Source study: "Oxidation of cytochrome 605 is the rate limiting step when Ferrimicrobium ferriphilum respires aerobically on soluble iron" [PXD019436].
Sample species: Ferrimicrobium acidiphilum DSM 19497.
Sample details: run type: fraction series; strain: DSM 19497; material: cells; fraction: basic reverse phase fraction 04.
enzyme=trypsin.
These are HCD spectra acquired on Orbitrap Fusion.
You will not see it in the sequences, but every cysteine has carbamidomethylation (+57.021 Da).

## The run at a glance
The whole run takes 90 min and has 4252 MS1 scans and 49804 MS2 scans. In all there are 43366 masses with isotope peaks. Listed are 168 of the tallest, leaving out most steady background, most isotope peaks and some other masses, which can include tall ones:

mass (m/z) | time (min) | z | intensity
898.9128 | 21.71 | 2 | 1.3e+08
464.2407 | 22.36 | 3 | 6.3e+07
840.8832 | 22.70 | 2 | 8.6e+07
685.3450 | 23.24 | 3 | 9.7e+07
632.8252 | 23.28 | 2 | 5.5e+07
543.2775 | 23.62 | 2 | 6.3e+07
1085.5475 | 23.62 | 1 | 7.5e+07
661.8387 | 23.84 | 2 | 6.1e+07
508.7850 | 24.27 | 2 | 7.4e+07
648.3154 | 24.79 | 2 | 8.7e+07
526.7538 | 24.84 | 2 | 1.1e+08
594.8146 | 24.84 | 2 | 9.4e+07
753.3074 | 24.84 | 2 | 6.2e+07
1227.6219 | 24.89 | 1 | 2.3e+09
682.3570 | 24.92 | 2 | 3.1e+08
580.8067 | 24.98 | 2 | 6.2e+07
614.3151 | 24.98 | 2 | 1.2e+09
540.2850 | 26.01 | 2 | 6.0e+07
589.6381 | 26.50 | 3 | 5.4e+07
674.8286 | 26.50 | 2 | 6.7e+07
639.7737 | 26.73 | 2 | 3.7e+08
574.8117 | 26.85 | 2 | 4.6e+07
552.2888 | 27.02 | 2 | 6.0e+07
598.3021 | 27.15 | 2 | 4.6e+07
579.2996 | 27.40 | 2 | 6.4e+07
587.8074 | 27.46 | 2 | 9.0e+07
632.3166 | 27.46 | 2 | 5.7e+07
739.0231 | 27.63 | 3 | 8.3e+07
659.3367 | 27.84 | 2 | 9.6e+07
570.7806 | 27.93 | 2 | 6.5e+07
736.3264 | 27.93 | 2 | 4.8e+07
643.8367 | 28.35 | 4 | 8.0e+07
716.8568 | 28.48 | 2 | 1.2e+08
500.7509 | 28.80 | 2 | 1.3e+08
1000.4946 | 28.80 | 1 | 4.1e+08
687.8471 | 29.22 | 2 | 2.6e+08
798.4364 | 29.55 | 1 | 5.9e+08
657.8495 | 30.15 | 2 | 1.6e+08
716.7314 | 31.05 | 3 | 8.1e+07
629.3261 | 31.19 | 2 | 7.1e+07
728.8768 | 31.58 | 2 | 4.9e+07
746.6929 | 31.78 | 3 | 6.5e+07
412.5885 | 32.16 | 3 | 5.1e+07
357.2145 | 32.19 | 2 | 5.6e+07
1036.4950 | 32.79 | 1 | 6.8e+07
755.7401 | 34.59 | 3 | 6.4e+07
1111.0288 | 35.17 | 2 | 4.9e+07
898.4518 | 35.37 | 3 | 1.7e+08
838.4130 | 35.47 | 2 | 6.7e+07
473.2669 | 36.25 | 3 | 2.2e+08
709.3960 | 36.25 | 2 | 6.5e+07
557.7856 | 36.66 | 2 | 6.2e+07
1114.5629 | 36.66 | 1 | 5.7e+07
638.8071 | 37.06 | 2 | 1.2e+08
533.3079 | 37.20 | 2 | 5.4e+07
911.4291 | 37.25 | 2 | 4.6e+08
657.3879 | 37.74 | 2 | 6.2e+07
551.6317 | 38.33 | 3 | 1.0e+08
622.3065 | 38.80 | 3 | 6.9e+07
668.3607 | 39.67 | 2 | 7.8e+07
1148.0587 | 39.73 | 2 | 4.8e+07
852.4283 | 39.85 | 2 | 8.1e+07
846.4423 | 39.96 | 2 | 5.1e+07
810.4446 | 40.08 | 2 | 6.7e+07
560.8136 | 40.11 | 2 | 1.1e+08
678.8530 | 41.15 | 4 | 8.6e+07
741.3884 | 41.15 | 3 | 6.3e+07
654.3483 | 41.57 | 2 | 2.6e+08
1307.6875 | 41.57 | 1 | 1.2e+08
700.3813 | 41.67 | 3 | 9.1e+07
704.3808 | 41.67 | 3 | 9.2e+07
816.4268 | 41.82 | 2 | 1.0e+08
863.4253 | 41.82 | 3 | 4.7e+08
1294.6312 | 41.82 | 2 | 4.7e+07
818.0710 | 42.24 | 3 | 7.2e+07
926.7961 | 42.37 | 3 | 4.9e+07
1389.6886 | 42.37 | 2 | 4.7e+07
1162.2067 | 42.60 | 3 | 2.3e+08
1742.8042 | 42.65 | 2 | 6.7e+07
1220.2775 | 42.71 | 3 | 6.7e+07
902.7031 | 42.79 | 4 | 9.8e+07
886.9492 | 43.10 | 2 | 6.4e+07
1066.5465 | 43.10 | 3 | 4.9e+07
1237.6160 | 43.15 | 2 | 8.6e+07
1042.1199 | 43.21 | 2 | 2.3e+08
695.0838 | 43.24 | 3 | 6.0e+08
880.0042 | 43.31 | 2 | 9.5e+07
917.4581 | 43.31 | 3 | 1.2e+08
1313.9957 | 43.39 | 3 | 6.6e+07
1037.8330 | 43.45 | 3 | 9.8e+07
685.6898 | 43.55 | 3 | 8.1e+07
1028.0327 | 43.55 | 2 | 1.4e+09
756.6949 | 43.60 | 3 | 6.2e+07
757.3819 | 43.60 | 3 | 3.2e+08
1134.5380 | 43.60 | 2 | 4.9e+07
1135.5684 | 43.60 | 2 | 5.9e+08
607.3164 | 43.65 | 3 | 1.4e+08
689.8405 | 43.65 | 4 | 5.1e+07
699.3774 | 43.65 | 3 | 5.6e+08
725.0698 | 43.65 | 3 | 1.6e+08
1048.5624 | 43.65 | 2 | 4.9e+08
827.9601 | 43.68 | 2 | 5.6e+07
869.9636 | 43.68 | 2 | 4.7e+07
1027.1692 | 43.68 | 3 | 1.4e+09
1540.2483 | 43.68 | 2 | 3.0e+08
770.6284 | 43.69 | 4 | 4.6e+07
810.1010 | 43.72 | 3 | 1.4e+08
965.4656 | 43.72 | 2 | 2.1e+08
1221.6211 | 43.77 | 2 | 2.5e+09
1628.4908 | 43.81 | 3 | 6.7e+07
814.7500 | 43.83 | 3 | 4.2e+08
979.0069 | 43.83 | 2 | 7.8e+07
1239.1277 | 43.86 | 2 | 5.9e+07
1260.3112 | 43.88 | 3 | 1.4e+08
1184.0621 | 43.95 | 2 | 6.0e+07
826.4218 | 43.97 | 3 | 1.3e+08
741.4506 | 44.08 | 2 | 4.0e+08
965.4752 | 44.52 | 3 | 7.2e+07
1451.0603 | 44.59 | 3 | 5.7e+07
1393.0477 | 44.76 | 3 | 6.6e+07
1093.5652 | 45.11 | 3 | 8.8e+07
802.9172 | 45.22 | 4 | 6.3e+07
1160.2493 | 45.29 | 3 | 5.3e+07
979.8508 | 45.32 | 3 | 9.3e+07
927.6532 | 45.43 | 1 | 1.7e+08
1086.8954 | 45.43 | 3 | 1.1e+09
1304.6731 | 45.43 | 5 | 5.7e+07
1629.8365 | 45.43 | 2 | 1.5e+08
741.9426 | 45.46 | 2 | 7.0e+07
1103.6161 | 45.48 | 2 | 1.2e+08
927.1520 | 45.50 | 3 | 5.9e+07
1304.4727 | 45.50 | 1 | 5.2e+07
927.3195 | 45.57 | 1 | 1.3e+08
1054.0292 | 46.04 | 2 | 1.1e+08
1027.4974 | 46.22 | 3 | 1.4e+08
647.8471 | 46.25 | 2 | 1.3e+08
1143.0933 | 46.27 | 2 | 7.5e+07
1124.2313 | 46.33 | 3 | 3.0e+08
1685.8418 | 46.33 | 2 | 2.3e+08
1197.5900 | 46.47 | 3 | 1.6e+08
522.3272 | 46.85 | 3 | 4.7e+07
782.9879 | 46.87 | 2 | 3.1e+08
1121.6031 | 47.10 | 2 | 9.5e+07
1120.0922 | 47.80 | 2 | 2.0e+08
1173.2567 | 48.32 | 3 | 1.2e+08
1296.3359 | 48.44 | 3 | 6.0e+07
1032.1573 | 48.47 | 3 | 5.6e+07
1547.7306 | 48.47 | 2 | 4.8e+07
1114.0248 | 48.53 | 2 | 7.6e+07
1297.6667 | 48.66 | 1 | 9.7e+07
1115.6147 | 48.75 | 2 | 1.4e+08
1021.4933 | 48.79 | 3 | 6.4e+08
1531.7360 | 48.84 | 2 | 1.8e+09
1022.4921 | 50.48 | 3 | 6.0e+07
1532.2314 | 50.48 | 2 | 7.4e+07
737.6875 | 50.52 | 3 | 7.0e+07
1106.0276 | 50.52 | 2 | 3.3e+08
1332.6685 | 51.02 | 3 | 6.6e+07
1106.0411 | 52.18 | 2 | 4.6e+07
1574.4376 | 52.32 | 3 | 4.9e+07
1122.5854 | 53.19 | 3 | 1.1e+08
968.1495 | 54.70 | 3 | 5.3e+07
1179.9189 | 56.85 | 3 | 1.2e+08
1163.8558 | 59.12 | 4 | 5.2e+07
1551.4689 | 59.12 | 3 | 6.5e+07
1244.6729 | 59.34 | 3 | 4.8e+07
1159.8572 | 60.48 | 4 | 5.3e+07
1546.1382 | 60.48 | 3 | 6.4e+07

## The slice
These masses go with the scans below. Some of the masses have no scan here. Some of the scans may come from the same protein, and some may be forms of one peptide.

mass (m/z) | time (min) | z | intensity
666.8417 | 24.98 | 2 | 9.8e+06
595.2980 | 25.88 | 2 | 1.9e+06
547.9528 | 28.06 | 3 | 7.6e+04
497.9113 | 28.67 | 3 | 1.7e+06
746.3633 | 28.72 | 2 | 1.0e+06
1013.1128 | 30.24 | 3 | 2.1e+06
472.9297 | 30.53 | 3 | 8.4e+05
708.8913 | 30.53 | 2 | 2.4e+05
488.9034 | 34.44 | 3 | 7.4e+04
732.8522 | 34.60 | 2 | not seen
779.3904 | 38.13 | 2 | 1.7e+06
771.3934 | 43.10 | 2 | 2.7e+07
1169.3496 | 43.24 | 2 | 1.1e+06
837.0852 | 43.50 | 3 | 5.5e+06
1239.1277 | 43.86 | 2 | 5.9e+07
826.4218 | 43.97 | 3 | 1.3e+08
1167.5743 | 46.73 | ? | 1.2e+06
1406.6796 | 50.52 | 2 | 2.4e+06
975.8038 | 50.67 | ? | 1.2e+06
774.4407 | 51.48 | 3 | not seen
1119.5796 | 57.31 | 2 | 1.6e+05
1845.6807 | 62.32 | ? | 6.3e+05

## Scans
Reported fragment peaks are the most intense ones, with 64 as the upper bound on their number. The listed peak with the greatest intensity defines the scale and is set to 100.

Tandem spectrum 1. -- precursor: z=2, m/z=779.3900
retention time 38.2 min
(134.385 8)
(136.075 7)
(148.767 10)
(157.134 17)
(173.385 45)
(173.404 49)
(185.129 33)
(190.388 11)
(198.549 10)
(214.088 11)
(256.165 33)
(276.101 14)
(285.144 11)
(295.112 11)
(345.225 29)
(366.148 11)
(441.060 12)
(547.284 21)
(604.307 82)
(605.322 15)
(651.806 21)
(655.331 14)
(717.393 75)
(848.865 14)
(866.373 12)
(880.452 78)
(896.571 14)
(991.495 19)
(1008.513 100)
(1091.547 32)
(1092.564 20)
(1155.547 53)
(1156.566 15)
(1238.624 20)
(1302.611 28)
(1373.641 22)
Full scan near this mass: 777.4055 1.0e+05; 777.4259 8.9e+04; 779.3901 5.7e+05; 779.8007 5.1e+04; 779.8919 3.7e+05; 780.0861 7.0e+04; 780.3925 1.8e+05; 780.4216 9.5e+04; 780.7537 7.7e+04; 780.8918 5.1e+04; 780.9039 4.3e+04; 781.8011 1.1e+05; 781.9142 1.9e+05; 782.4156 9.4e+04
Sequence: ALAFM[Oxidation]QYLGSDGLR
Probability correct: 99%
Protein: glycine dehydrogenase (aminomethyl-transferring) (gcvPB, A0A0D8FXH1)
Fragment matches:
* 345.225 = y(3)
* 547.284 = y(5)
* 604.307 = y(6)
* 717.393 = y(7)
* 880.452 = y(8)
* 1008.513 = y(9)
* 1155.547 = y(10)
* 1302.611 = y(11)
* 651.806 = y(11)++
* 1373.641 = y(12)
* 185.129 = b(2)
* 256.165 = b(3)
* 1091.547 = y(10)-CH4SO
* 1238.624 = y(11)-CH4SO
* 157.134 = a(2)
* 276.101 = int M[Oxidation]Q
* 295.112 = int FM[Oxidation]
* 366.148 = int AFM[Oxidation]
* 136.075 = immonium Y

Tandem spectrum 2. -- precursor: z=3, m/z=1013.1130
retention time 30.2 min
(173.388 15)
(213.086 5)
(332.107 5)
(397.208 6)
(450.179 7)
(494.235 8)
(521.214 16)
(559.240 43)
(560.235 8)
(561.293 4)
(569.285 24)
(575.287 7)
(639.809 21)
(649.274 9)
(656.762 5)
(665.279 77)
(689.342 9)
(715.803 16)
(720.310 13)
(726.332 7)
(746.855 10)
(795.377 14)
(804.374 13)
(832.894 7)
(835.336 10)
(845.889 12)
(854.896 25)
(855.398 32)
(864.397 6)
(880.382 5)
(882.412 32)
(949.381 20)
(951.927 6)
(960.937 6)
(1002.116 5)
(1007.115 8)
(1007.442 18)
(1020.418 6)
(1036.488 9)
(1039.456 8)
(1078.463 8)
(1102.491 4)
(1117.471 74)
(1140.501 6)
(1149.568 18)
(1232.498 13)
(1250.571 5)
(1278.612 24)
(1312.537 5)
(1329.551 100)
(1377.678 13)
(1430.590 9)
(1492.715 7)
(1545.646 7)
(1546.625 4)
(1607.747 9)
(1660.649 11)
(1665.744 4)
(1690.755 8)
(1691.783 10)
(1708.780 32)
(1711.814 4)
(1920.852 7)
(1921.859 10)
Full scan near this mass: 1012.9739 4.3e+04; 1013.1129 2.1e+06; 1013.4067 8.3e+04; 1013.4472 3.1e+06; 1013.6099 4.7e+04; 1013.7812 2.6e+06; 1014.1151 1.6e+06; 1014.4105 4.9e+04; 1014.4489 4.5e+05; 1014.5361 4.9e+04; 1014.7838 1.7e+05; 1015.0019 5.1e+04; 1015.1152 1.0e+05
Sequence: VGFHQPESPGLEVDDTPDPANDAQACDR
Probability correct: 99%
Protein: Phenylalanine--tRNA ligase beta subunit (pheT, A0A0D8FSR6)
Fragment matches:
* 450.179 = y(3)
* 521.214 = y(4)
* 649.274 = y(5)
* 720.310 = y(6)
* 835.336 = y(7)
* 949.381 = y(8)
* 1020.418 = y(9)
* 1117.471 = y(10)
* 559.240 = y(10)++
* 1232.498 = y(11)
* 1329.551 = y(12)
* 665.279 = y(12)++
* 1430.590 = y(13)
* 715.803 = y(13)++
* 1660.649 = y(15)
* 1078.463 = y(20)++
* 569.285 = b(5)
* 795.377 = b(7)
* 882.412 = b(8)
* 1036.488 = b(10)
* 1149.568 = b(11)
* 575.287 = b(11)++
* 1278.612 = b(12)
* 639.809 = b(12)++
* 1377.678 = b(13)
* 689.342 = b(13)++
* 1492.715 = b(14)
* 746.855 = b(14)++
* 1607.747 = b(15)
* 804.374 = b(15)++
* 1708.780 = b(16)
* 854.896 = b(16)++
* 1920.852 = b(18)
* 960.937 = b(18)++
* 1312.537 = y(12)-NH3
* 656.762 = y(12)-NH3++
* 864.397 = b(8)-H2O
* 845.889 = b(16)-H2O++
* 951.927 = b(18)-H2O++
* 1007.115 = precursor-H2O+++
* 1007.442 = precursor-NH3+++
* 213.086 = int PD
* 332.107 = int DDT
* 397.208 = int PGLE
* 855.398 = b(16)++ 13C
* 1921.859 = b(18) 13C

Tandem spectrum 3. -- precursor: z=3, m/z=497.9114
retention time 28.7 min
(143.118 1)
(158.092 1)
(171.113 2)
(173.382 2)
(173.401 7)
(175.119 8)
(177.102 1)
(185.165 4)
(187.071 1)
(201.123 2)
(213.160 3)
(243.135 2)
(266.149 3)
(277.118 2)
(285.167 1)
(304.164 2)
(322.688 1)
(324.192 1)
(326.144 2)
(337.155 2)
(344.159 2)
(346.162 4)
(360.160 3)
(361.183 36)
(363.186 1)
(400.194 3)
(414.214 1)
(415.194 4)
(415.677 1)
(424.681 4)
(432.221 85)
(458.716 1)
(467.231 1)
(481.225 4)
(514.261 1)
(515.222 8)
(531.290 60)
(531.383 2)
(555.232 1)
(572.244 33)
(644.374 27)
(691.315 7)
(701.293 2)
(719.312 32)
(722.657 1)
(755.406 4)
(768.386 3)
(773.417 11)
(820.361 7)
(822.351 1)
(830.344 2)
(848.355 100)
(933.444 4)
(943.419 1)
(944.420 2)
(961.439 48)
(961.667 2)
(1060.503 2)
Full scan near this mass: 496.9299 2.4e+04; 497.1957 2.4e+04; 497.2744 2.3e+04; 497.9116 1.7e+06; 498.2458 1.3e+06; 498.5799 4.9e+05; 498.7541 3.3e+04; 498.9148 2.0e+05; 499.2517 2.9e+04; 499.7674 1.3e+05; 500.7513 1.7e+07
Sequence: RQDDGFELVAGER
Probability correct: 99%
Protein: Chromosome-partitioning protein Spo0J (spo0C, A0A0D8FU15)
Fragment matches:
* 175.119 = y(1)
* 304.164 = y(2)
* 361.183 = y(3)
* 432.221 = y(4)
* 531.290 = y(5)
* 266.149 = y(5)++
* 644.374 = y(6)
* 322.688 = y(6)++
* 773.417 = y(7)
* 285.167 = b(2)
* 400.194 = b(3)
* 515.222 = b(4)
* 572.244 = b(5)
* 719.312 = b(6)
* 360.160 = b(6)++
* 848.355 = b(7)
* 424.681 = b(7)++
* 961.439 = b(8)
* 481.225 = b(8)++
* 1060.503 = b(9)
* 158.092 = y(1)-NH3
* 344.159 = y(3)-NH3
* 414.214 = y(4)-H2O
* 415.194 = y(4)-NH3
* 514.261 = y(5)-NH3
* 755.406 = y(7)-H2O
* 830.344 = b(7)-H2O
* 415.677 = b(7)-H2O++
* 944.420 = b(8)-NH3
* 691.315 = a(6)
* 820.361 = a(7)
* 933.444 = a(8)
* 143.118 = int VA-CO
* 171.113 = int VA
* 185.165 = int LV-CO
* 187.071 = int GE
* 213.160 = int LV
* 243.135 = int EL
* 277.118 = int FE

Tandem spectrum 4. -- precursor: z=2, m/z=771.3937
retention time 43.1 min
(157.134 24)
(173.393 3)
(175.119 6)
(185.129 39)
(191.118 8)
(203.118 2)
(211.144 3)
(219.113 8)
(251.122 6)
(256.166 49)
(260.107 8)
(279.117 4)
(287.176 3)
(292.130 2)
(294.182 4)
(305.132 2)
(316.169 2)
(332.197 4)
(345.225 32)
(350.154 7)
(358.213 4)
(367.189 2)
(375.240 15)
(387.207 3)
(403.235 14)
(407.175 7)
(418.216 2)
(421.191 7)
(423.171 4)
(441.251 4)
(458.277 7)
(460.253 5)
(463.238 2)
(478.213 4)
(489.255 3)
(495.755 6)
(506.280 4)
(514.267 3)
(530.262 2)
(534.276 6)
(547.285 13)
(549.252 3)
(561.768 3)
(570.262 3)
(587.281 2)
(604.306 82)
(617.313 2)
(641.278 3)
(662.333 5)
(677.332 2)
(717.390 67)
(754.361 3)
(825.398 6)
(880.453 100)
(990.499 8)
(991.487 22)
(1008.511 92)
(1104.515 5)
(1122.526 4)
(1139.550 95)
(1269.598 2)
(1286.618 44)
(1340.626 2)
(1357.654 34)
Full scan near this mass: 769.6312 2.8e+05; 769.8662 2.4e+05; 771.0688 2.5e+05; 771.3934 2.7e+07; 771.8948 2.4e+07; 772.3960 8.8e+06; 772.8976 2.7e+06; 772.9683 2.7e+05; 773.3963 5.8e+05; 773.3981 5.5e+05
Relative to scan 1, this peptide measures about 15.99 Da lighter. Recurring here: scan 1's b(2), b(3), y(3), y(5), y(6), y(7), y(8) and y(9). Shifted by that mass: scan 1's y(10) to 1139.550, y(11) to 1286.618, y(12) to 1357.654.
Sequence: ALAFMQYLGSDGLR
Probability correct: 99%
Protein: glycine dehydrogenase (aminomethyl-transferring) (gcvPB, A0A0D8FXH1)
Fragment matches:
* 175.119 = y(1)
* 345.225 = y(3)
* 460.253 = y(4)
* 547.285 = y(5)
* 604.306 = y(6)
* 717.390 = y(7)
* 880.453 = y(8)
* 1008.511 = y(9)
* 1139.550 = y(10)
* 1286.618 = y(11)
* 1357.654 = y(12)
* 185.129 = b(2)
* 256.166 = b(3)
* 403.235 = b(4)
* 534.276 = b(5)
* 662.333 = b(6)
* 825.398 = b(7)
* 530.262 = y(5)-NH3
* 587.281 = y(6)-NH3
* 990.499 = y(9)-H2O
* 991.487 = y(9)-NH3
* 495.755 = y(9)-H2O++
* 1122.526 = y(10)-NH3
* 561.768 = y(10)-NH3++
* 1269.598 = y(11)-NH3
* 1340.626 = y(12)-NH3
* 157.134 = a(2)
* 375.240 = a(4)
* 506.280 = a(5)
* 191.118 = int AF-CO
* 219.113 = int AF
* 251.122 = int FM-CO
* 260.107 = int MQ
* 279.117 = int FM
* 292.130 = int QY
* 332.197 = int LAF
* 350.154 = int AFM
* 407.175 = int FMQ
* 423.171 = int MQY
* 463.238 = int LAFM
* 478.213 = int AFMQ

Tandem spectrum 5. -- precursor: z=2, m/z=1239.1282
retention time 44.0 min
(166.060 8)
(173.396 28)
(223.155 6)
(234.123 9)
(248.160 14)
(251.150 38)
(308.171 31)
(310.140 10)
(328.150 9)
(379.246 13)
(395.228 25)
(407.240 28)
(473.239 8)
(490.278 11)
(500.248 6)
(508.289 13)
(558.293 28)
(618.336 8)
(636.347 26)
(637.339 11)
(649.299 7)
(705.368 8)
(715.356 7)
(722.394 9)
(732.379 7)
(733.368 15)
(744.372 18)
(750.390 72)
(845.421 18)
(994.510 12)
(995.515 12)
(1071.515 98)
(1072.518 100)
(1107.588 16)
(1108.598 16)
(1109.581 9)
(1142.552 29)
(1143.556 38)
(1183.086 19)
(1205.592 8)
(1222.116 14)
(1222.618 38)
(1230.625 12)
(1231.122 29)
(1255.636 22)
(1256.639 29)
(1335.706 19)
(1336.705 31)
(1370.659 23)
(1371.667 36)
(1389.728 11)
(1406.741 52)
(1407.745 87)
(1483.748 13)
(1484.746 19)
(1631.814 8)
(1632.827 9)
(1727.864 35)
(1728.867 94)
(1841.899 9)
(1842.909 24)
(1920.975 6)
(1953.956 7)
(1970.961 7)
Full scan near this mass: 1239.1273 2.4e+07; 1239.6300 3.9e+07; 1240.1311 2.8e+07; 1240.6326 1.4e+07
Sequence: LHGVTQNPFLDLAPETWYFTK
Probability correct: 99%
Protein: Bacterial extracellular solute-binding protein (FEAC_09250, A0A0D8FVB3)
Fragment matches:
* 248.160 = y(2)
* 395.228 = y(3)
* 558.293 = y(4)
* 744.372 = y(5)
* 845.421 = y(6)
* 1071.515 = y(8)
* 1142.552 = y(9)
* 1255.636 = y(10)
* 1370.659 = y(11)
* 1483.748 = y(12)
* 1727.864 = y(14)
* 1841.899 = y(15)
* 251.150 = b(2)
* 308.171 = b(3)
* 407.240 = b(4)
* 508.289 = b(5)
* 636.347 = b(6)
* 750.390 = b(7)
* 994.510 = b(9)
* 1107.588 = b(10)
* 1222.618 = b(11)
* 1335.706 = b(12)
* 1406.741 = b(13)
* 1632.827 = b(15)
* 490.278 = b(5)-H2O
* 618.336 = b(6)-H2O
* 732.379 = b(7)-H2O
* 733.368 = b(7)-NH3
* 1205.592 = b(11)-NH3
* 1389.728 = b(13)-NH3
* 223.155 = a(2)
* 379.246 = a(4)
* 722.394 = a(7)
* 1230.625 = precursor-NH3++
* 310.140 = int PET-H2O
* 328.150 = int PET
* 473.239 = int PFLD
* 995.515 = b(9) 13C
* 1072.518 = y(8) 13C
* 1108.598 = b(10) 13C
* 1143.556 = y(9) 13C
* 1231.122 = precursor-NH3++ 13C
* 1256.639 = y(10) 13C
* 1336.705 = b(12) 13C
* 1371.667 = y(11) 13C
* 1407.745 = b(13) 13C
* 1484.746 = y(12) 13C

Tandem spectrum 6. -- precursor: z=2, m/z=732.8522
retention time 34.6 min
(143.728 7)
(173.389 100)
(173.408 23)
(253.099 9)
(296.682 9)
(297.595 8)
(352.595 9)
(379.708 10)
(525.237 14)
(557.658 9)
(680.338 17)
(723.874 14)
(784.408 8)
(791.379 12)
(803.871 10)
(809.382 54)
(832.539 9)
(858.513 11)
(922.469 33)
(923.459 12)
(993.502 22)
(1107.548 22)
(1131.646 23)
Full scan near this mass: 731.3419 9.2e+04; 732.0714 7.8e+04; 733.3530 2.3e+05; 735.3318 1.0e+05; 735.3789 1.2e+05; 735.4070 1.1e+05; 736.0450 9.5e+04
Sequence: EDLNALEEAAAYR
Probability correct: 90%
Protein: Chromosome-partitioning protein Spo0J (spo0C, A0A0D8FU15)
Fragment matches:
* 680.338 = y(6)
* 809.382 = y(7)
* 922.469 = y(8)
* 993.502 = y(9)
* 1107.548 = y(10)
* 791.379 = y(7)-H2O
* 525.237 = b(5)-H2O

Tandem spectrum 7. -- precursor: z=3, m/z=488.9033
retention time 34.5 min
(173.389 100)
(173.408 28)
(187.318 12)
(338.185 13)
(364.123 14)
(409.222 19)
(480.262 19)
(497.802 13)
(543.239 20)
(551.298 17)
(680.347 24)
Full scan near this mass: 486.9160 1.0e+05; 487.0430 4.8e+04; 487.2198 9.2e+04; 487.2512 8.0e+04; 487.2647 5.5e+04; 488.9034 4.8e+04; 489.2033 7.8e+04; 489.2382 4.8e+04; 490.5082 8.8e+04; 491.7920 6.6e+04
Sequence: EDLNALEEAAAYR
Probability correct: 99%
Protein: Chromosome-partitioning protein Spo0J (spo0C, A0A0D8FU15)
Fragment matches:
* 338.185 = y(2)
* 409.222 = y(3)
* 480.262 = y(4)
* 551.298 = y(5)
* 680.347 = y(6)
* 543.239 = b(5)

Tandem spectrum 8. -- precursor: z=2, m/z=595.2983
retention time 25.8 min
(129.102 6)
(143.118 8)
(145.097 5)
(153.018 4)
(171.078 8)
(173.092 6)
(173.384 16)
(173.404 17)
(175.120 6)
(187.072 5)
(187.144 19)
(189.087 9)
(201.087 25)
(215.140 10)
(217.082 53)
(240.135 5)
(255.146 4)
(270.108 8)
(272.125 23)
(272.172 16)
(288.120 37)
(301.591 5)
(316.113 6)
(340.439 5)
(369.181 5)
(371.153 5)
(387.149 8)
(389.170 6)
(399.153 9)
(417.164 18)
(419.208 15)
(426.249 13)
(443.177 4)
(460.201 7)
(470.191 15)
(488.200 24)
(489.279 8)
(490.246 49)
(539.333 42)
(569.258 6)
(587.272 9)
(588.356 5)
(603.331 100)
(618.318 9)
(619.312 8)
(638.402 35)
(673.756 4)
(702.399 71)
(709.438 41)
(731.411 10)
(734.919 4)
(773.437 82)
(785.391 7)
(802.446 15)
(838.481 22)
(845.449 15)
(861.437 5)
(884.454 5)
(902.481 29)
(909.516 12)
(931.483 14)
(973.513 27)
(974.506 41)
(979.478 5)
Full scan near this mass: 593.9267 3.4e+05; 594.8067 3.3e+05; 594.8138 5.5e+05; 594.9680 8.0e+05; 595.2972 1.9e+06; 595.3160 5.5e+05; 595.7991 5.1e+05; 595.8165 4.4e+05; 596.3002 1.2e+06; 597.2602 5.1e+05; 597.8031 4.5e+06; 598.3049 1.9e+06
Sequence: TDAEAVLAM[Oxidation]PR
Probability correct: 99%
Protein: glycine dehydrogenase (aminomethyl-transferring) (gcvPB, A0A0D8FXH1)
Fragment matches:
* 175.120 = y(1)
* 272.172 = y(2)
* 419.208 = y(3)
* 490.246 = y(4)
* 603.331 = y(5)
* 702.399 = y(6)
* 773.437 = y(7)
* 902.481 = y(8)
* 973.513 = y(9)
* 217.082 = b(2)
* 288.120 = b(3)
* 417.164 = b(4)
* 488.200 = b(5)
* 587.272 = b(6)
* 255.146 = y(2)-NH3
* 426.249 = y(4)-CH4SO
* 539.333 = y(5)-CH4SO
* 638.402 = y(6)-CH4SO
* 709.438 = y(7)-CH4SO
* 838.481 = y(8)-CH4SO
* 909.516 = y(9)-CH4SO
* 270.108 = b(3)-H2O
* 399.153 = b(4)-H2O
* 470.191 = b(5)-H2O
* 569.258 = b(6)-H2O
* 189.087 = a(2)
* 389.170 = a(4)
* 173.092 = int AE-CO
* 187.072 = int DA
* 201.087 = int AE
* 272.125 = int AEA
* 316.113 = int DAE

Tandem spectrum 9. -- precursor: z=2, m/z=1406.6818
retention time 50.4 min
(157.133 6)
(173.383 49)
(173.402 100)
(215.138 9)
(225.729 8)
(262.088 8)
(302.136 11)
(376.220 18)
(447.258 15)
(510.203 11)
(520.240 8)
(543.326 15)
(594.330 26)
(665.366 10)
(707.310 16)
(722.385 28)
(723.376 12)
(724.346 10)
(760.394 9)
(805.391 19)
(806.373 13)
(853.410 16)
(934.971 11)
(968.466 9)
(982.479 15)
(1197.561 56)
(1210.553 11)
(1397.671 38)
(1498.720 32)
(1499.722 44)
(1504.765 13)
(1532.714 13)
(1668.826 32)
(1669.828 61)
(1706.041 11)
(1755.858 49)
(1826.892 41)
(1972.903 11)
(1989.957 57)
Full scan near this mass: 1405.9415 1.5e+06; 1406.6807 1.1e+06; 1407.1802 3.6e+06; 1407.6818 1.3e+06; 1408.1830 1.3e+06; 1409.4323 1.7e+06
Sequence: TLTFNM[Oxidation]VYASGLTSLSQEMGAFASAAK
Probability correct: 99%
Protein: Bacterial extracellular solute-binding protein (FEAC_09250, A0A0D8FVB3)
Fragment matches:
* 376.220 = y(4)
* 447.258 = y(5)
* 594.330 = y(6)
* 665.366 = y(7)
* 722.385 = y(8)
* 853.410 = y(9)
* 982.479 = y(10)
* 1197.561 = y(12)
* 1397.671 = y(14)
* 1498.720 = y(15)
* 1668.826 = y(17)
* 1755.858 = y(18)
* 1826.892 = y(19)
* 1989.957 = y(20)
* 215.138 = b(2)
* 724.346 = b(6)
* 1972.903 = y(20)-NH3
* 707.310 = b(6)-NH3
* 805.391 = b(7)-H2O
* 806.373 = b(7)-NH3
* 968.466 = b(8)-H2O
* 262.088 = int NM[Oxidation]
* 510.203 = int TFNM[Oxidation]
* 1499.722 = y(15) 13C
* 1669.828 = y(17) 13C

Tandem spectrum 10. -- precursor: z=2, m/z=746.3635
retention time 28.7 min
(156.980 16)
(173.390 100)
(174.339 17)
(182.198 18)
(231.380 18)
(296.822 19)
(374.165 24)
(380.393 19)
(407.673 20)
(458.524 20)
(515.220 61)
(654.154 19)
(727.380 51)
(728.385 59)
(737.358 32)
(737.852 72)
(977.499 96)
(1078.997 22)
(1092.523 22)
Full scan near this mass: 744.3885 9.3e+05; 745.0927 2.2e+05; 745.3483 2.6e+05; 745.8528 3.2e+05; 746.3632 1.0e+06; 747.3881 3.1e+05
Sequence: RQDDGFELVAGER
Probability correct: 60%
Protein: Chromosome-partitioning protein Spo0J (spo0C, A0A0D8FU15), if the peptide is right
Fragment matches:
* 977.499 = y(9)
* 1092.523 = y(10)
* 515.220 = b(4)
* 737.358 = precursor-H2O++
* 737.852 = precursor-NH3++

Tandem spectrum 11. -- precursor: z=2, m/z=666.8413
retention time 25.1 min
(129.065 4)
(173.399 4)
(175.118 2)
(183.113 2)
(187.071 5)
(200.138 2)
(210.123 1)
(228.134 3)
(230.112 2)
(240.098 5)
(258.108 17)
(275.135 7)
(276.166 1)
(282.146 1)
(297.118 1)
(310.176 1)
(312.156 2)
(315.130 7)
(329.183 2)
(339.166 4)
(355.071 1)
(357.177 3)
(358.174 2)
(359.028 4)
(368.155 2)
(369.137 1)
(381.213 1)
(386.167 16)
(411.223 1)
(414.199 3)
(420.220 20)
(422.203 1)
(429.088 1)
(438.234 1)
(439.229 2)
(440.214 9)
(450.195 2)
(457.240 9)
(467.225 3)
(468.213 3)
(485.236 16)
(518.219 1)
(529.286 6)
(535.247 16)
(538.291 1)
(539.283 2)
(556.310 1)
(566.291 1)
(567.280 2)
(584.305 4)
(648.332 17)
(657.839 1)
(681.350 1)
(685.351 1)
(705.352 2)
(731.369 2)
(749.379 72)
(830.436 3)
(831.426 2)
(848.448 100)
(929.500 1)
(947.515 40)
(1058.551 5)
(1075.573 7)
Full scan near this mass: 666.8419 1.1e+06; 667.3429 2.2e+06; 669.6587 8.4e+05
Sequence: AGEQVVTLDGSTR
Probability correct: 99%
Protein: Phenylalanine--tRNA ligase beta subunit (pheT, A0A0D8FSR6)
Fragment matches:
* 175.118 = y(1)
* 276.166 = y(2)
* 420.220 = y(4)
* 535.247 = y(5)
* 648.332 = y(6)
* 749.379 = y(7)
* 848.448 = y(8)
* 947.515 = y(9)
* 1075.573 = y(10)
* 538.291 = y(10)++
* 129.065 = b(2)
* 258.108 = b(3)
* 386.167 = b(4)
* 485.236 = b(5)
* 584.305 = b(6)
* 685.351 = b(7)
* 518.219 = y(5)-NH3
* 731.369 = y(7)-H2O
* 830.436 = y(8)-H2O
* 831.426 = y(8)-NH3
* 929.500 = y(9)-H2O
* 1058.551 = y(10)-NH3
* 529.286 = y(10)-H2O++
* 240.098 = b(3)-H2O
* 368.155 = b(4)-H2O
* 369.137 = b(4)-NH3
* 467.225 = b(5)-H2O
* 468.213 = b(5)-NH3
* 566.291 = b(6)-H2O
* 567.280 = b(6)-NH3
* 230.112 = a(3)
* 358.174 = a(4)
* 457.240 = a(5)
* 556.310 = a(6)
* 657.839 = precursor-H2O++
* 187.071 = int GE
* 200.138 = int QV-CO
* 228.134 = int QV
* 297.118 = int GEQ-H2O
* 315.130 = int GEQ
* 339.166 = int EQV-H2O
* 357.177 = int EQV
* 414.199 = int GEQV

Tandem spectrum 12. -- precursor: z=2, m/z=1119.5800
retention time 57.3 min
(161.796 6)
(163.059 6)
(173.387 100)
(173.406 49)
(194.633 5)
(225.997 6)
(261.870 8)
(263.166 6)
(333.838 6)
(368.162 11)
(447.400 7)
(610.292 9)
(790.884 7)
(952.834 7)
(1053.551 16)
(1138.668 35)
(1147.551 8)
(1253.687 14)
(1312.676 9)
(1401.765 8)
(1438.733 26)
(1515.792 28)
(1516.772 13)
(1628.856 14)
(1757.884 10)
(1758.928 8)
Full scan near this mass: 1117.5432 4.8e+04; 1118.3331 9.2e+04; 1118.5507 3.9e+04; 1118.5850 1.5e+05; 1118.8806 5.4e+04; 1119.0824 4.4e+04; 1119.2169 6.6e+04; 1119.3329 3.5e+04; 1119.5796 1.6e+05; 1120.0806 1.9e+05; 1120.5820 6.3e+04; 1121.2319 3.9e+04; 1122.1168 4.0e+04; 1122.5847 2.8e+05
Sequence: FGYLELDFDPLVELAMPIR
Probability correct: 90%
Protein: Phenylalanine--tRNA ligase beta subunit (pheT, A0A0D8FSR6)
Fragment matches:
* 1138.668 = y(10)
* 1253.687 = y(11)
* 1515.792 = y(13)
* 1628.856 = y(14)
* 1757.884 = y(15)
* 368.162 = b(3)
* 610.292 = b(5)

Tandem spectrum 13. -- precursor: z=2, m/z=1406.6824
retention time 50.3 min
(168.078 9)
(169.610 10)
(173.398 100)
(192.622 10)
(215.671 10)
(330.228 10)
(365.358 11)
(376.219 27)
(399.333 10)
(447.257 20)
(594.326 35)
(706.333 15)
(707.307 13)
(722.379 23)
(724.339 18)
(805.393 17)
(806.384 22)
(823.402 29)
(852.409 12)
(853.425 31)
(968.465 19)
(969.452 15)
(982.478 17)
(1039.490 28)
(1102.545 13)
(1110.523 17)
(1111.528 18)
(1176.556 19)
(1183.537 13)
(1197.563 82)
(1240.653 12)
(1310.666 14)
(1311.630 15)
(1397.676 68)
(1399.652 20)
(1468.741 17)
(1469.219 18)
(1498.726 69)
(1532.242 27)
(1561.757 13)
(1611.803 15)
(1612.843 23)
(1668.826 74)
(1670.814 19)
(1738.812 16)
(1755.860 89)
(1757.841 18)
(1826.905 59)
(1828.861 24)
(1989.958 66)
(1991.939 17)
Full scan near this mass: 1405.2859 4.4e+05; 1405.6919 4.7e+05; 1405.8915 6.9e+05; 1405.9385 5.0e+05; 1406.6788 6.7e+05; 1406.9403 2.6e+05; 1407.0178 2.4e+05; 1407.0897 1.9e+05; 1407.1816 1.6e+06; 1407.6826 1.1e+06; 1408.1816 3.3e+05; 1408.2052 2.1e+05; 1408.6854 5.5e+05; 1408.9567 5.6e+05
Same precursor as scan 9 and at about the same time. Recurring here: scan 9's y(10), y(12), y(14), y(15), y(17), y(18), y(19) and y(20).
Sequence: TLTFNM[Oxidation]VYASGLTSLSQEMGAFASAAK
Probability correct: 99%
Protein: Bacterial extracellular solute-binding protein (FEAC_09250, A0A0D8FVB3)
Fragment matches:
* 376.219 = y(4)
* 447.257 = y(5)
* 594.326 = y(6)
* 722.379 = y(8)
* 853.425 = y(9)
* 982.478 = y(10)
* 1110.523 = y(11)
* 1197.563 = y(12)
* 1397.676 = y(14)
* 1498.726 = y(15)
* 1611.803 = y(16)
* 1668.826 = y(17)
* 1755.860 = y(18)
* 1826.905 = y(19)
* 1989.958 = y(20)
* 724.339 = b(6)
* 823.402 = b(7)
* 1738.812 = y(18)-NH3
* 706.333 = b(6)-H2O
* 707.307 = b(6)-NH3
* 805.393 = b(7)-H2O
* 806.384 = b(7)-NH3
* 968.465 = b(8)-H2O
* 969.452 = b(8)-NH3
* 1039.490 = b(9)-H2O
* 1183.537 = b(11)-H2O
* 1111.528 = y(11) 13C

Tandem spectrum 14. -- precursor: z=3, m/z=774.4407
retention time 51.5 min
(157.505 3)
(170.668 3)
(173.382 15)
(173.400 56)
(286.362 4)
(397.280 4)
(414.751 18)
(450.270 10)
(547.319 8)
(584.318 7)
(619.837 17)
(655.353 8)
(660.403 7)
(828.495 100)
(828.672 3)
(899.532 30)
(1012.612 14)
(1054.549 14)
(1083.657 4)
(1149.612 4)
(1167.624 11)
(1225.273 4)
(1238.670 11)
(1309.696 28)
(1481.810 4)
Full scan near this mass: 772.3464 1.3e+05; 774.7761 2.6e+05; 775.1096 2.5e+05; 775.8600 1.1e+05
Sequence: IGILIEGADN[Deamidated]GLAAIAPALTAISR
Probability correct: 75%
Protein: Phenylalanine--tRNA ligase beta subunit (pheT, A0A0D8FSR6), if the peptide is right
Fragment matches:
* 547.319 = y(5)
* 660.403 = y(6)
* 828.495 = y(8)
* 414.751 = y(8)++
* 899.532 = y(9)
* 450.270 = y(9)++
* 1012.612 = y(10)
* 1083.657 = y(11)
* 397.280 = b(4)
* 1054.549 = b(11)
* 1167.624 = b(12)
* 1238.670 = b(13)
* 1309.696 = b(14)
* 1149.612 = b(12)-H2O

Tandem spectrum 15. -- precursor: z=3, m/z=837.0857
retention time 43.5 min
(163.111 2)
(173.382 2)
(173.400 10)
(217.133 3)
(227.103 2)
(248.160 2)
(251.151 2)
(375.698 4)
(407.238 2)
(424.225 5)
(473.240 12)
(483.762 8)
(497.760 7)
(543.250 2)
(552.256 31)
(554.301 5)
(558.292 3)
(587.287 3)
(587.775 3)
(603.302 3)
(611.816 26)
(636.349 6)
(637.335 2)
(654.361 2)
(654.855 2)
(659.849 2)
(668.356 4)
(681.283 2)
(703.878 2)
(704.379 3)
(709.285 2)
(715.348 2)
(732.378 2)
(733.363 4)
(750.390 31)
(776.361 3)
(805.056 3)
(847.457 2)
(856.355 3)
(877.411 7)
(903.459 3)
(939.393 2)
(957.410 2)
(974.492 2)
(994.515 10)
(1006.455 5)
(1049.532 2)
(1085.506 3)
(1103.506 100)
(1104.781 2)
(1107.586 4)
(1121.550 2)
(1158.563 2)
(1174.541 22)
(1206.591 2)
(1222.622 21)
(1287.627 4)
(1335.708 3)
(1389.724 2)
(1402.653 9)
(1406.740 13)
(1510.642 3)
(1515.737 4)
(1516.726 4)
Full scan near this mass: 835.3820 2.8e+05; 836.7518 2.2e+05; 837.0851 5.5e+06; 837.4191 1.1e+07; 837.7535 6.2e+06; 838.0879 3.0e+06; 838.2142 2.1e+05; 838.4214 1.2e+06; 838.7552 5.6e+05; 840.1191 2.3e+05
Against scan 5, the neutral mass is about 31.99 Da heavier. The peaks in common include that scan's b(7), b(9), b(10), b(11), b(12), b(13), y(2) and y(4). Moved by the same mass: that scan's y(5) to 776.361, y(6) to 877.411, y(8) to 1103.506, y(9) to 1174.541, y(10) to 1287.627.
Sequence: LHGVTQNPFLDLAPETW[Dioxidation]YFTK
Probability correct: 90%
Protein: Bacterial extracellular solute-binding protein (FEAC_09250, A0A0D8FVB3)
Fragment matches:
* 248.160 = y(2)
* 558.292 = y(4)
* 776.361 = y(5)
* 877.411 = y(6)
* 1006.455 = y(7)
* 1103.506 = y(8)
* 552.256 = y(8)++
* 1174.541 = y(9)
* 587.775 = y(9)++
* 1287.627 = y(10)
* 1402.653 = y(11)
* 1515.737 = y(12)
* 251.151 = b(2)
* 407.238 = b(4)
* 636.349 = b(6)
* 750.390 = b(7)
* 375.698 = b(7)++
* 424.225 = b(8)++
* 994.515 = b(9)
* 497.760 = b(9)++
* 1107.586 = b(10)
* 554.301 = b(10)++
* 1222.622 = b(11)
* 611.816 = b(11)++
* 1335.708 = b(12)
* 668.356 = b(12)++
* 1406.740 = b(13)
* 703.878 = b(13)++
* 543.250 = y(8)-H2O++
* 1121.550 = y(19)-NH3++
* 732.378 = b(7)-H2O
* 733.363 = b(7)-NH3
* 603.302 = b(11)-NH3++
* 659.849 = b(12)-NH3++
* 1389.724 = b(13)-NH3
* 227.103 = int PE
* 473.240 = int PFLD
* 709.285 = int PETW[Dioxidation]Y
* 856.355 = int PETW[Dioxidation]YF
* 704.379 = b(13)++ 13C

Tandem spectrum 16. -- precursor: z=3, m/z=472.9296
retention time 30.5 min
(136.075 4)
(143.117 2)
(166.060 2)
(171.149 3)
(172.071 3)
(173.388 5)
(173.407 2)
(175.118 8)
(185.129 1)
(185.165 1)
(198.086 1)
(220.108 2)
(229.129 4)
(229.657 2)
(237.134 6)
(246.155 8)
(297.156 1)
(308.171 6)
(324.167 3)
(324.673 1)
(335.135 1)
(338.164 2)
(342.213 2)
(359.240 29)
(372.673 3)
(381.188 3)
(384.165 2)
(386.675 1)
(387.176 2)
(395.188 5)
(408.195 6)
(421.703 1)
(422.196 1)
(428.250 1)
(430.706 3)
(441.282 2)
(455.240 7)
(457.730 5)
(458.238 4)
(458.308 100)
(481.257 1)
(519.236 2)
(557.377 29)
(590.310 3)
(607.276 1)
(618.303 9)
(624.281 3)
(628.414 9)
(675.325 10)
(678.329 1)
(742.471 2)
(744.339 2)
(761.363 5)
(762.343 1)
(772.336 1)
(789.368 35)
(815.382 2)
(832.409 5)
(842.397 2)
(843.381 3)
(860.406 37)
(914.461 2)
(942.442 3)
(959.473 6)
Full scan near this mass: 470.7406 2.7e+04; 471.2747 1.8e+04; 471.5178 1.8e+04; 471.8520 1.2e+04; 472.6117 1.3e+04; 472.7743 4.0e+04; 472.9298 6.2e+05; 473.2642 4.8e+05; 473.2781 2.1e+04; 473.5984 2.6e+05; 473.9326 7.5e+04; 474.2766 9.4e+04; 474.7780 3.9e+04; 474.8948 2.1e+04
Sequence: VHAFYGNAVVLAR
Probability correct: 99%
Protein: glycine dehydrogenase (aminomethyl-transferring) (gcvPB, A0A0D8FXH1)
Fragment matches:
* 175.118 = y(1)
* 246.155 = y(2)
* 359.240 = y(3)
* 458.308 = y(4)
* 229.657 = y(4)++
* 557.377 = y(5)
* 628.414 = y(6)
* 237.134 = b(2)
* 308.171 = b(3)
* 455.240 = b(4)
* 618.303 = b(5)
* 675.325 = b(6)
* 338.164 = b(6)++
* 789.368 = b(7)
* 395.188 = b(7)++
* 860.406 = b(8)
* 430.706 = b(8)++
* 959.473 = b(9)
* 229.129 = y(2)-NH3
* 342.213 = y(3)-NH3
* 441.282 = y(4)-NH3
* 772.336 = b(7)-NH3
* 386.675 = b(7)-NH3++
* 842.397 = b(8)-H2O
* 843.381 = b(8)-NH3
* 421.703 = b(8)-H2O++
* 422.196 = b(8)-NH3++
* 942.442 = b(9)-NH3
* 590.310 = a(5)
* 832.409 = a(8)
* 172.071 = int GN
* 185.129 = int LA
* 335.135 = int YGN
* 519.236 = int HAFY
* 136.075 = immonium Y

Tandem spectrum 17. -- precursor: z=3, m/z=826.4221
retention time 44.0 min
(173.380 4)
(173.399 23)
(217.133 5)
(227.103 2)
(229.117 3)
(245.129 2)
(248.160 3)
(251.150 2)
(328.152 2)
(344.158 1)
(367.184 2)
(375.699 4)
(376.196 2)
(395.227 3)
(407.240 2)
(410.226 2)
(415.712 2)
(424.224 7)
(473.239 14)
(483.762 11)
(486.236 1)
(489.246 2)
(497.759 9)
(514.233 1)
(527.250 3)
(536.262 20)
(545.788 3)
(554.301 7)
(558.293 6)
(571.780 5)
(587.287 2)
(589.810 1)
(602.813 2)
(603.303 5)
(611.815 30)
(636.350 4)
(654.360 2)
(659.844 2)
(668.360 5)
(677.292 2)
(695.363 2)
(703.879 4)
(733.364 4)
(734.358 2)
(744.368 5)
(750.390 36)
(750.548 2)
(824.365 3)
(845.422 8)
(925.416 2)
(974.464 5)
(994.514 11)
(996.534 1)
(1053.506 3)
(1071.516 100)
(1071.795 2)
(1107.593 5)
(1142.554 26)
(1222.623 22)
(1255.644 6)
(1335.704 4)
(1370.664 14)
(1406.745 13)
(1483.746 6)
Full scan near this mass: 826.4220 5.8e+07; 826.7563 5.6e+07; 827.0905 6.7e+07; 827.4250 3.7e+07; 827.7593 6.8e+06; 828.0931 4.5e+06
Same neutral mass as scan 5, in a different charge state and at about the same time. The peaks in common include that scan's y(4), y(5), y(6), y(8), y(9), y(10), y(11) and y(12).
Sequence: LHGVTQNPFLDLAPETWYFTK
Probability correct: 99%
Protein: Bacterial extracellular solute-binding protein (FEAC_09250, A0A0D8FVB3)
Fragment matches:
* 248.160 = y(2)
* 395.227 = y(3)
* 558.293 = y(4)
* 744.368 = y(5)
* 845.422 = y(6)
* 974.464 = y(7)
* 1071.516 = y(8)
* 536.262 = y(8)++
* 1142.554 = y(9)
* 571.780 = y(9)++
* 1255.644 = y(10)
* 1370.664 = y(11)
* 1483.746 = y(12)
* 251.150 = b(2)
* 407.240 = b(4)
* 636.350 = b(6)
* 750.390 = b(7)
* 375.699 = b(7)++
* 424.224 = b(8)++
* 994.514 = b(9)
* 497.759 = b(9)++
* 1107.593 = b(10)
* 554.301 = b(10)++
* 1222.623 = b(11)
* 611.815 = b(11)++
* 1335.704 = b(12)
* 668.360 = b(12)++
* 1406.745 = b(13)
* 703.879 = b(13)++
* 1053.506 = y(8)-H2O
* 733.364 = b(7)-NH3
* 367.184 = b(7)-NH3++
* 415.712 = b(8)-NH3++
* 489.246 = b(9)-NH3++
* 545.788 = b(10)-NH3++
* 602.813 = b(11)-H2O++
* 603.303 = b(11)-NH3++
* 659.844 = b(12)-NH3++
* 695.363 = b(13)-NH3++
* 217.133 = int PF-CO
* 227.103 = int PE
* 229.117 = int LD
* 245.129 = int PF
* 328.152 = int PET
* 344.158 = int TQN
* 473.239 = int PFLD
* 514.233 = int PETW
* 677.292 = int PETWY
* 824.365 = int PETWYF

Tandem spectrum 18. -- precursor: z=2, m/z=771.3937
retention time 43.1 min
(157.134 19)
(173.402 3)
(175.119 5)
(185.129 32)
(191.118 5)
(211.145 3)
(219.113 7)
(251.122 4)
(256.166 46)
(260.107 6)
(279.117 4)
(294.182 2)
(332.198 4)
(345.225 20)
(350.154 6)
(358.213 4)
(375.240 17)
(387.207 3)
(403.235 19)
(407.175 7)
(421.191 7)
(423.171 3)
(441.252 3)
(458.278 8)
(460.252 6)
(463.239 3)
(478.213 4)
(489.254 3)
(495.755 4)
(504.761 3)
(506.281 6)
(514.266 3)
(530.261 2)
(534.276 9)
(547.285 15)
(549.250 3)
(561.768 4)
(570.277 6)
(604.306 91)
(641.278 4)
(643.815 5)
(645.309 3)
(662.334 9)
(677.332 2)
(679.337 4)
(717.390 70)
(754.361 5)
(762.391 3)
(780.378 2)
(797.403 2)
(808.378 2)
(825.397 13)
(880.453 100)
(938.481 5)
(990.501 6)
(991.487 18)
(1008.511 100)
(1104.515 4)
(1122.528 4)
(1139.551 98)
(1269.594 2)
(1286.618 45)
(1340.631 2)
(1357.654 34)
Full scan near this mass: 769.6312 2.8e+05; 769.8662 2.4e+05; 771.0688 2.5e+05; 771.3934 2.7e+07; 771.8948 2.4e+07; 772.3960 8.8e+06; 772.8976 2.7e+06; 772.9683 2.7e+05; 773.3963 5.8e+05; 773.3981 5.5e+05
The same precursor as scan 4 and at about the same time. The peaks in common include scan 4's y(5), y(6), y(7), y(8), y(9), y(10), y(11) and y(12).
Sequence: ALAFMQYLGSDGLR
Probability correct: 99%
Protein: glycine dehydrogenase (aminomethyl-transferring) (gcvPB, A0A0D8FXH1)
Fragment matches:
* 175.119 = y(1)
* 345.225 = y(3)
* 460.252 = y(4)
* 547.285 = y(5)
* 604.306 = y(6)
* 717.390 = y(7)
* 880.453 = y(8)
* 1008.511 = y(9)
* 504.761 = y(9)++
* 1139.551 = y(10)
* 570.277 = y(10)++
* 1286.618 = y(11)
* 643.815 = y(11)++
* 1357.654 = y(12)
* 679.337 = y(12)++
* 185.129 = b(2)
* 256.166 = b(3)
* 403.235 = b(4)
* 534.276 = b(5)
* 662.334 = b(6)
* 825.397 = b(7)
* 938.481 = b(8)
* 530.261 = y(5)-NH3
* 990.501 = y(9)-H2O
* 991.487 = y(9)-NH3
* 495.755 = y(9)-H2O++
* 1122.528 = y(10)-NH3
* 561.768 = y(10)-NH3++
* 1269.594 = y(11)-NH3
* 1340.631 = y(12)-NH3
* 645.309 = b(6)-NH3
* 808.378 = b(7)-NH3
* 157.134 = a(2)
* 375.240 = a(4)
* 506.281 = a(5)
* 797.403 = a(7)
* 762.391 = precursor-H2O++
* 191.118 = int AF-CO
* 219.113 = int AF
* 251.122 = int FM-CO
* 260.107 = int MQ
* 279.117 = int FM
* 332.198 = int LAF
* 350.154 = int AFM
* 407.175 = int FMQ
* 423.171 = int MQY
* 463.239 = int LAFM
* 478.213 = int AFMQ

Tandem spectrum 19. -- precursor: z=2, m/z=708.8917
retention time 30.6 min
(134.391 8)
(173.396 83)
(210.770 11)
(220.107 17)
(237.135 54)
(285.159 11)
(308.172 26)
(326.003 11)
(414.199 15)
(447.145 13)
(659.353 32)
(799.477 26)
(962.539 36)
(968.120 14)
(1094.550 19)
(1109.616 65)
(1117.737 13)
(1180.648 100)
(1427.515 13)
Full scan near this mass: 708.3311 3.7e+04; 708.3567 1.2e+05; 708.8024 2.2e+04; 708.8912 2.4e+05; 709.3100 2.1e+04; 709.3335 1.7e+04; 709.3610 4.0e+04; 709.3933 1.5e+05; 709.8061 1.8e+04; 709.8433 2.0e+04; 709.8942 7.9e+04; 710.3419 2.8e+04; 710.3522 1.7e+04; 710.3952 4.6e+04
Sequence: VHAFYGNAVVLAR
Probability correct: 90%
Protein: glycine dehydrogenase (aminomethyl-transferring) (gcvPB, A0A0D8FXH1)
Fragment matches:
* 799.477 = y(8)
* 962.539 = y(9)
* 1109.616 = y(10)
* 1180.648 = y(11)
* 659.353 = y(12)++
* 237.135 = b(2)
* 308.172 = b(3)

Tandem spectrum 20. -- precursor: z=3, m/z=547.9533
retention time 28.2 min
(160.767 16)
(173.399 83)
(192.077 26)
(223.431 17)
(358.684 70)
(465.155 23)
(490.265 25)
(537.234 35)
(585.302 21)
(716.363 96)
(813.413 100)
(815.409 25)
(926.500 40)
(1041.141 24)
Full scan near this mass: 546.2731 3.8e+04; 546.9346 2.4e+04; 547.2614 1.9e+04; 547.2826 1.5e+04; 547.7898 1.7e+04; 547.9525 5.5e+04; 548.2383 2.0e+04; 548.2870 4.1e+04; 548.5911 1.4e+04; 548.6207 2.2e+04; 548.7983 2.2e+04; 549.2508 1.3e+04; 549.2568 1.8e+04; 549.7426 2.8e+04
Sequence: VREEAVELPEVSER
Probability correct: 90%
Protein: glycine dehydrogenase (aminomethyl-transferring) (gcvPB, A0A0D8FXH1)
Fragment matches:
* 490.265 = y(4)
* 716.363 = y(6)
* 358.684 = y(6)++
* 585.302 = b(5)
* 813.413 = b(7)
* 926.500 = b(8)

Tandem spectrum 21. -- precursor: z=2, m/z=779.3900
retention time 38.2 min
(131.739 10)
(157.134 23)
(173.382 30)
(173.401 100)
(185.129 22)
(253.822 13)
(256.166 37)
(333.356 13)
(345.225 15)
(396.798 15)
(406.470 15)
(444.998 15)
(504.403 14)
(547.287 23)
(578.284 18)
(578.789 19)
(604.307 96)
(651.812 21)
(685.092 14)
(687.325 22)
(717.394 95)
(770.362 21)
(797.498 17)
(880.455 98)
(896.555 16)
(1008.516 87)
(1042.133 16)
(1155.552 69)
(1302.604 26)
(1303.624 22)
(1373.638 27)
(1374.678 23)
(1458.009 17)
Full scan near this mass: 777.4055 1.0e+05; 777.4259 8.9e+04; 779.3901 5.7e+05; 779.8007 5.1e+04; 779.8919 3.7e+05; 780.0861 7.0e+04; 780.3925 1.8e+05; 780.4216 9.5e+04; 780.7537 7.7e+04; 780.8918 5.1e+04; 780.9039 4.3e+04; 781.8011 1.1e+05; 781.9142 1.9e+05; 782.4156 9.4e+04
Same precursor as scan 1 and at about the same time. Recurring here: scan 1's y(6), y(7), y(8), y(9), y(10), y(11), y(11)++ and y(12).
Sequence: ALAFM[Oxidation]QYLGSDGLR
Probability correct: 99%
Protein: glycine dehydrogenase (aminomethyl-transferring) (gcvPB, A0A0D8FXH1)
Fragment matches:
* 345.225 = y(3)
* 547.287 = y(5)
* 604.307 = y(6)
* 717.394 = y(7)
* 880.455 = y(8)
* 1008.516 = y(9)
* 1155.552 = y(10)
* 578.284 = y(10)++
* 1302.604 = y(11)
* 651.812 = y(11)++
* 1373.638 = y(12)
* 687.325 = y(12)++
* 185.129 = b(2)
* 256.166 = b(3)
* 157.134 = a(2)
* 578.789 = y(10)++ 13C

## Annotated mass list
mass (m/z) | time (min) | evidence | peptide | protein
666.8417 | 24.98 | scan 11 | AGEQVVTLDGSTR | pheT
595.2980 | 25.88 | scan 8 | TDAEAVLAM[Oxidation]PR | gcvPB
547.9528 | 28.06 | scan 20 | VREEAVELPEVSER | gcvPB
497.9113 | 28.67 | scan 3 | RQDDGFELVAGER | spo0C
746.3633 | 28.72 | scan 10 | RQDDGFELVAGER (uncertain) | spo0C, if the peptide is right
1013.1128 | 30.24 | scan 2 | VGFHQPESPGLEVDDTPDPANDAQACDR | pheT
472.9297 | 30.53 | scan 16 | VHAFYGNAVVLAR | gcvPB
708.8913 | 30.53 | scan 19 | VHAFYGNAVVLAR | gcvPB
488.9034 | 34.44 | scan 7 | EDLNALEEAAAYR | spo0C
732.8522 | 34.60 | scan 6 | EDLNALEEAAAYR | spo0C
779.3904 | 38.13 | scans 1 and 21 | ALAFM[Oxidation]QYLGSDGLR | gcvPB
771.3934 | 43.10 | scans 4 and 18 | ALAFMQYLGSDGLR | gcvPB
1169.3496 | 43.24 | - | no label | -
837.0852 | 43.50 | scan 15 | LHGVTQNPFLDLAPETW[Dioxidation]YFTK | Bacterial extracellular solute-binding protein (A0A0D8FVB3)
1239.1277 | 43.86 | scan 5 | LHGVTQNPFLDLAPETWYFTK | Bacterial extracellular solute-binding protein (A0A0D8FVB3)
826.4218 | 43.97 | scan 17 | LHGVTQNPFLDLAPETWYFTK | Bacterial extracellular solute-binding protein (A0A0D8FVB3)
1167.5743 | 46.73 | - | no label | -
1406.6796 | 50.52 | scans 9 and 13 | TLTFNM[Oxidation]VYASGLTSLSQEMGAFASAAK | Bacterial extracellular solute-binding protein (A0A0D8FVB3)
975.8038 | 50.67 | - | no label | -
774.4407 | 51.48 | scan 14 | IGILIEGADN[Deamidated]GLAAIAPALTAISR (uncertain) | pheT, if the peptide is right
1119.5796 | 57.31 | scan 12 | FGYLELDFDPLVELAMPIR | pheT
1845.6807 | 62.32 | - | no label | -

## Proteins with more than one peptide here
- Scans 1, 4, 8, 16, 18, 19, 20 and 21: 4 peptides of glycine dehydrogenase (aminomethyl-transferring) (gcvPB, A0A0D8FXH1). These scans cover residues 57-70, 340-366 and 470-480 of its 504 residues.
- Scans 2, 11 and 12: 3 peptides of Phenylalanine--tRNA ligase beta subunit (pheT, A0A0D8FSR6). These scans cover residues 201-228, 296-308 and 690-708 of its 807 residues. Scan 14 may belong here too.
- Scans 3, 6 and 7: 2 peptides of Chromosome-partitioning protein Spo0J (spo0C, A0A0D8FU15). These scans cover residues 70-82 and 119-131 of its 300 residues. Scan 10 may belong here too.
- Scans 5, 9, 13, 15 and 17: 2 peptides of Bacterial extracellular solute-binding protein (FEAC_09250, A0A0D8FVB3). These scans cover residues 447-473 and 592-612 of its 612 residues.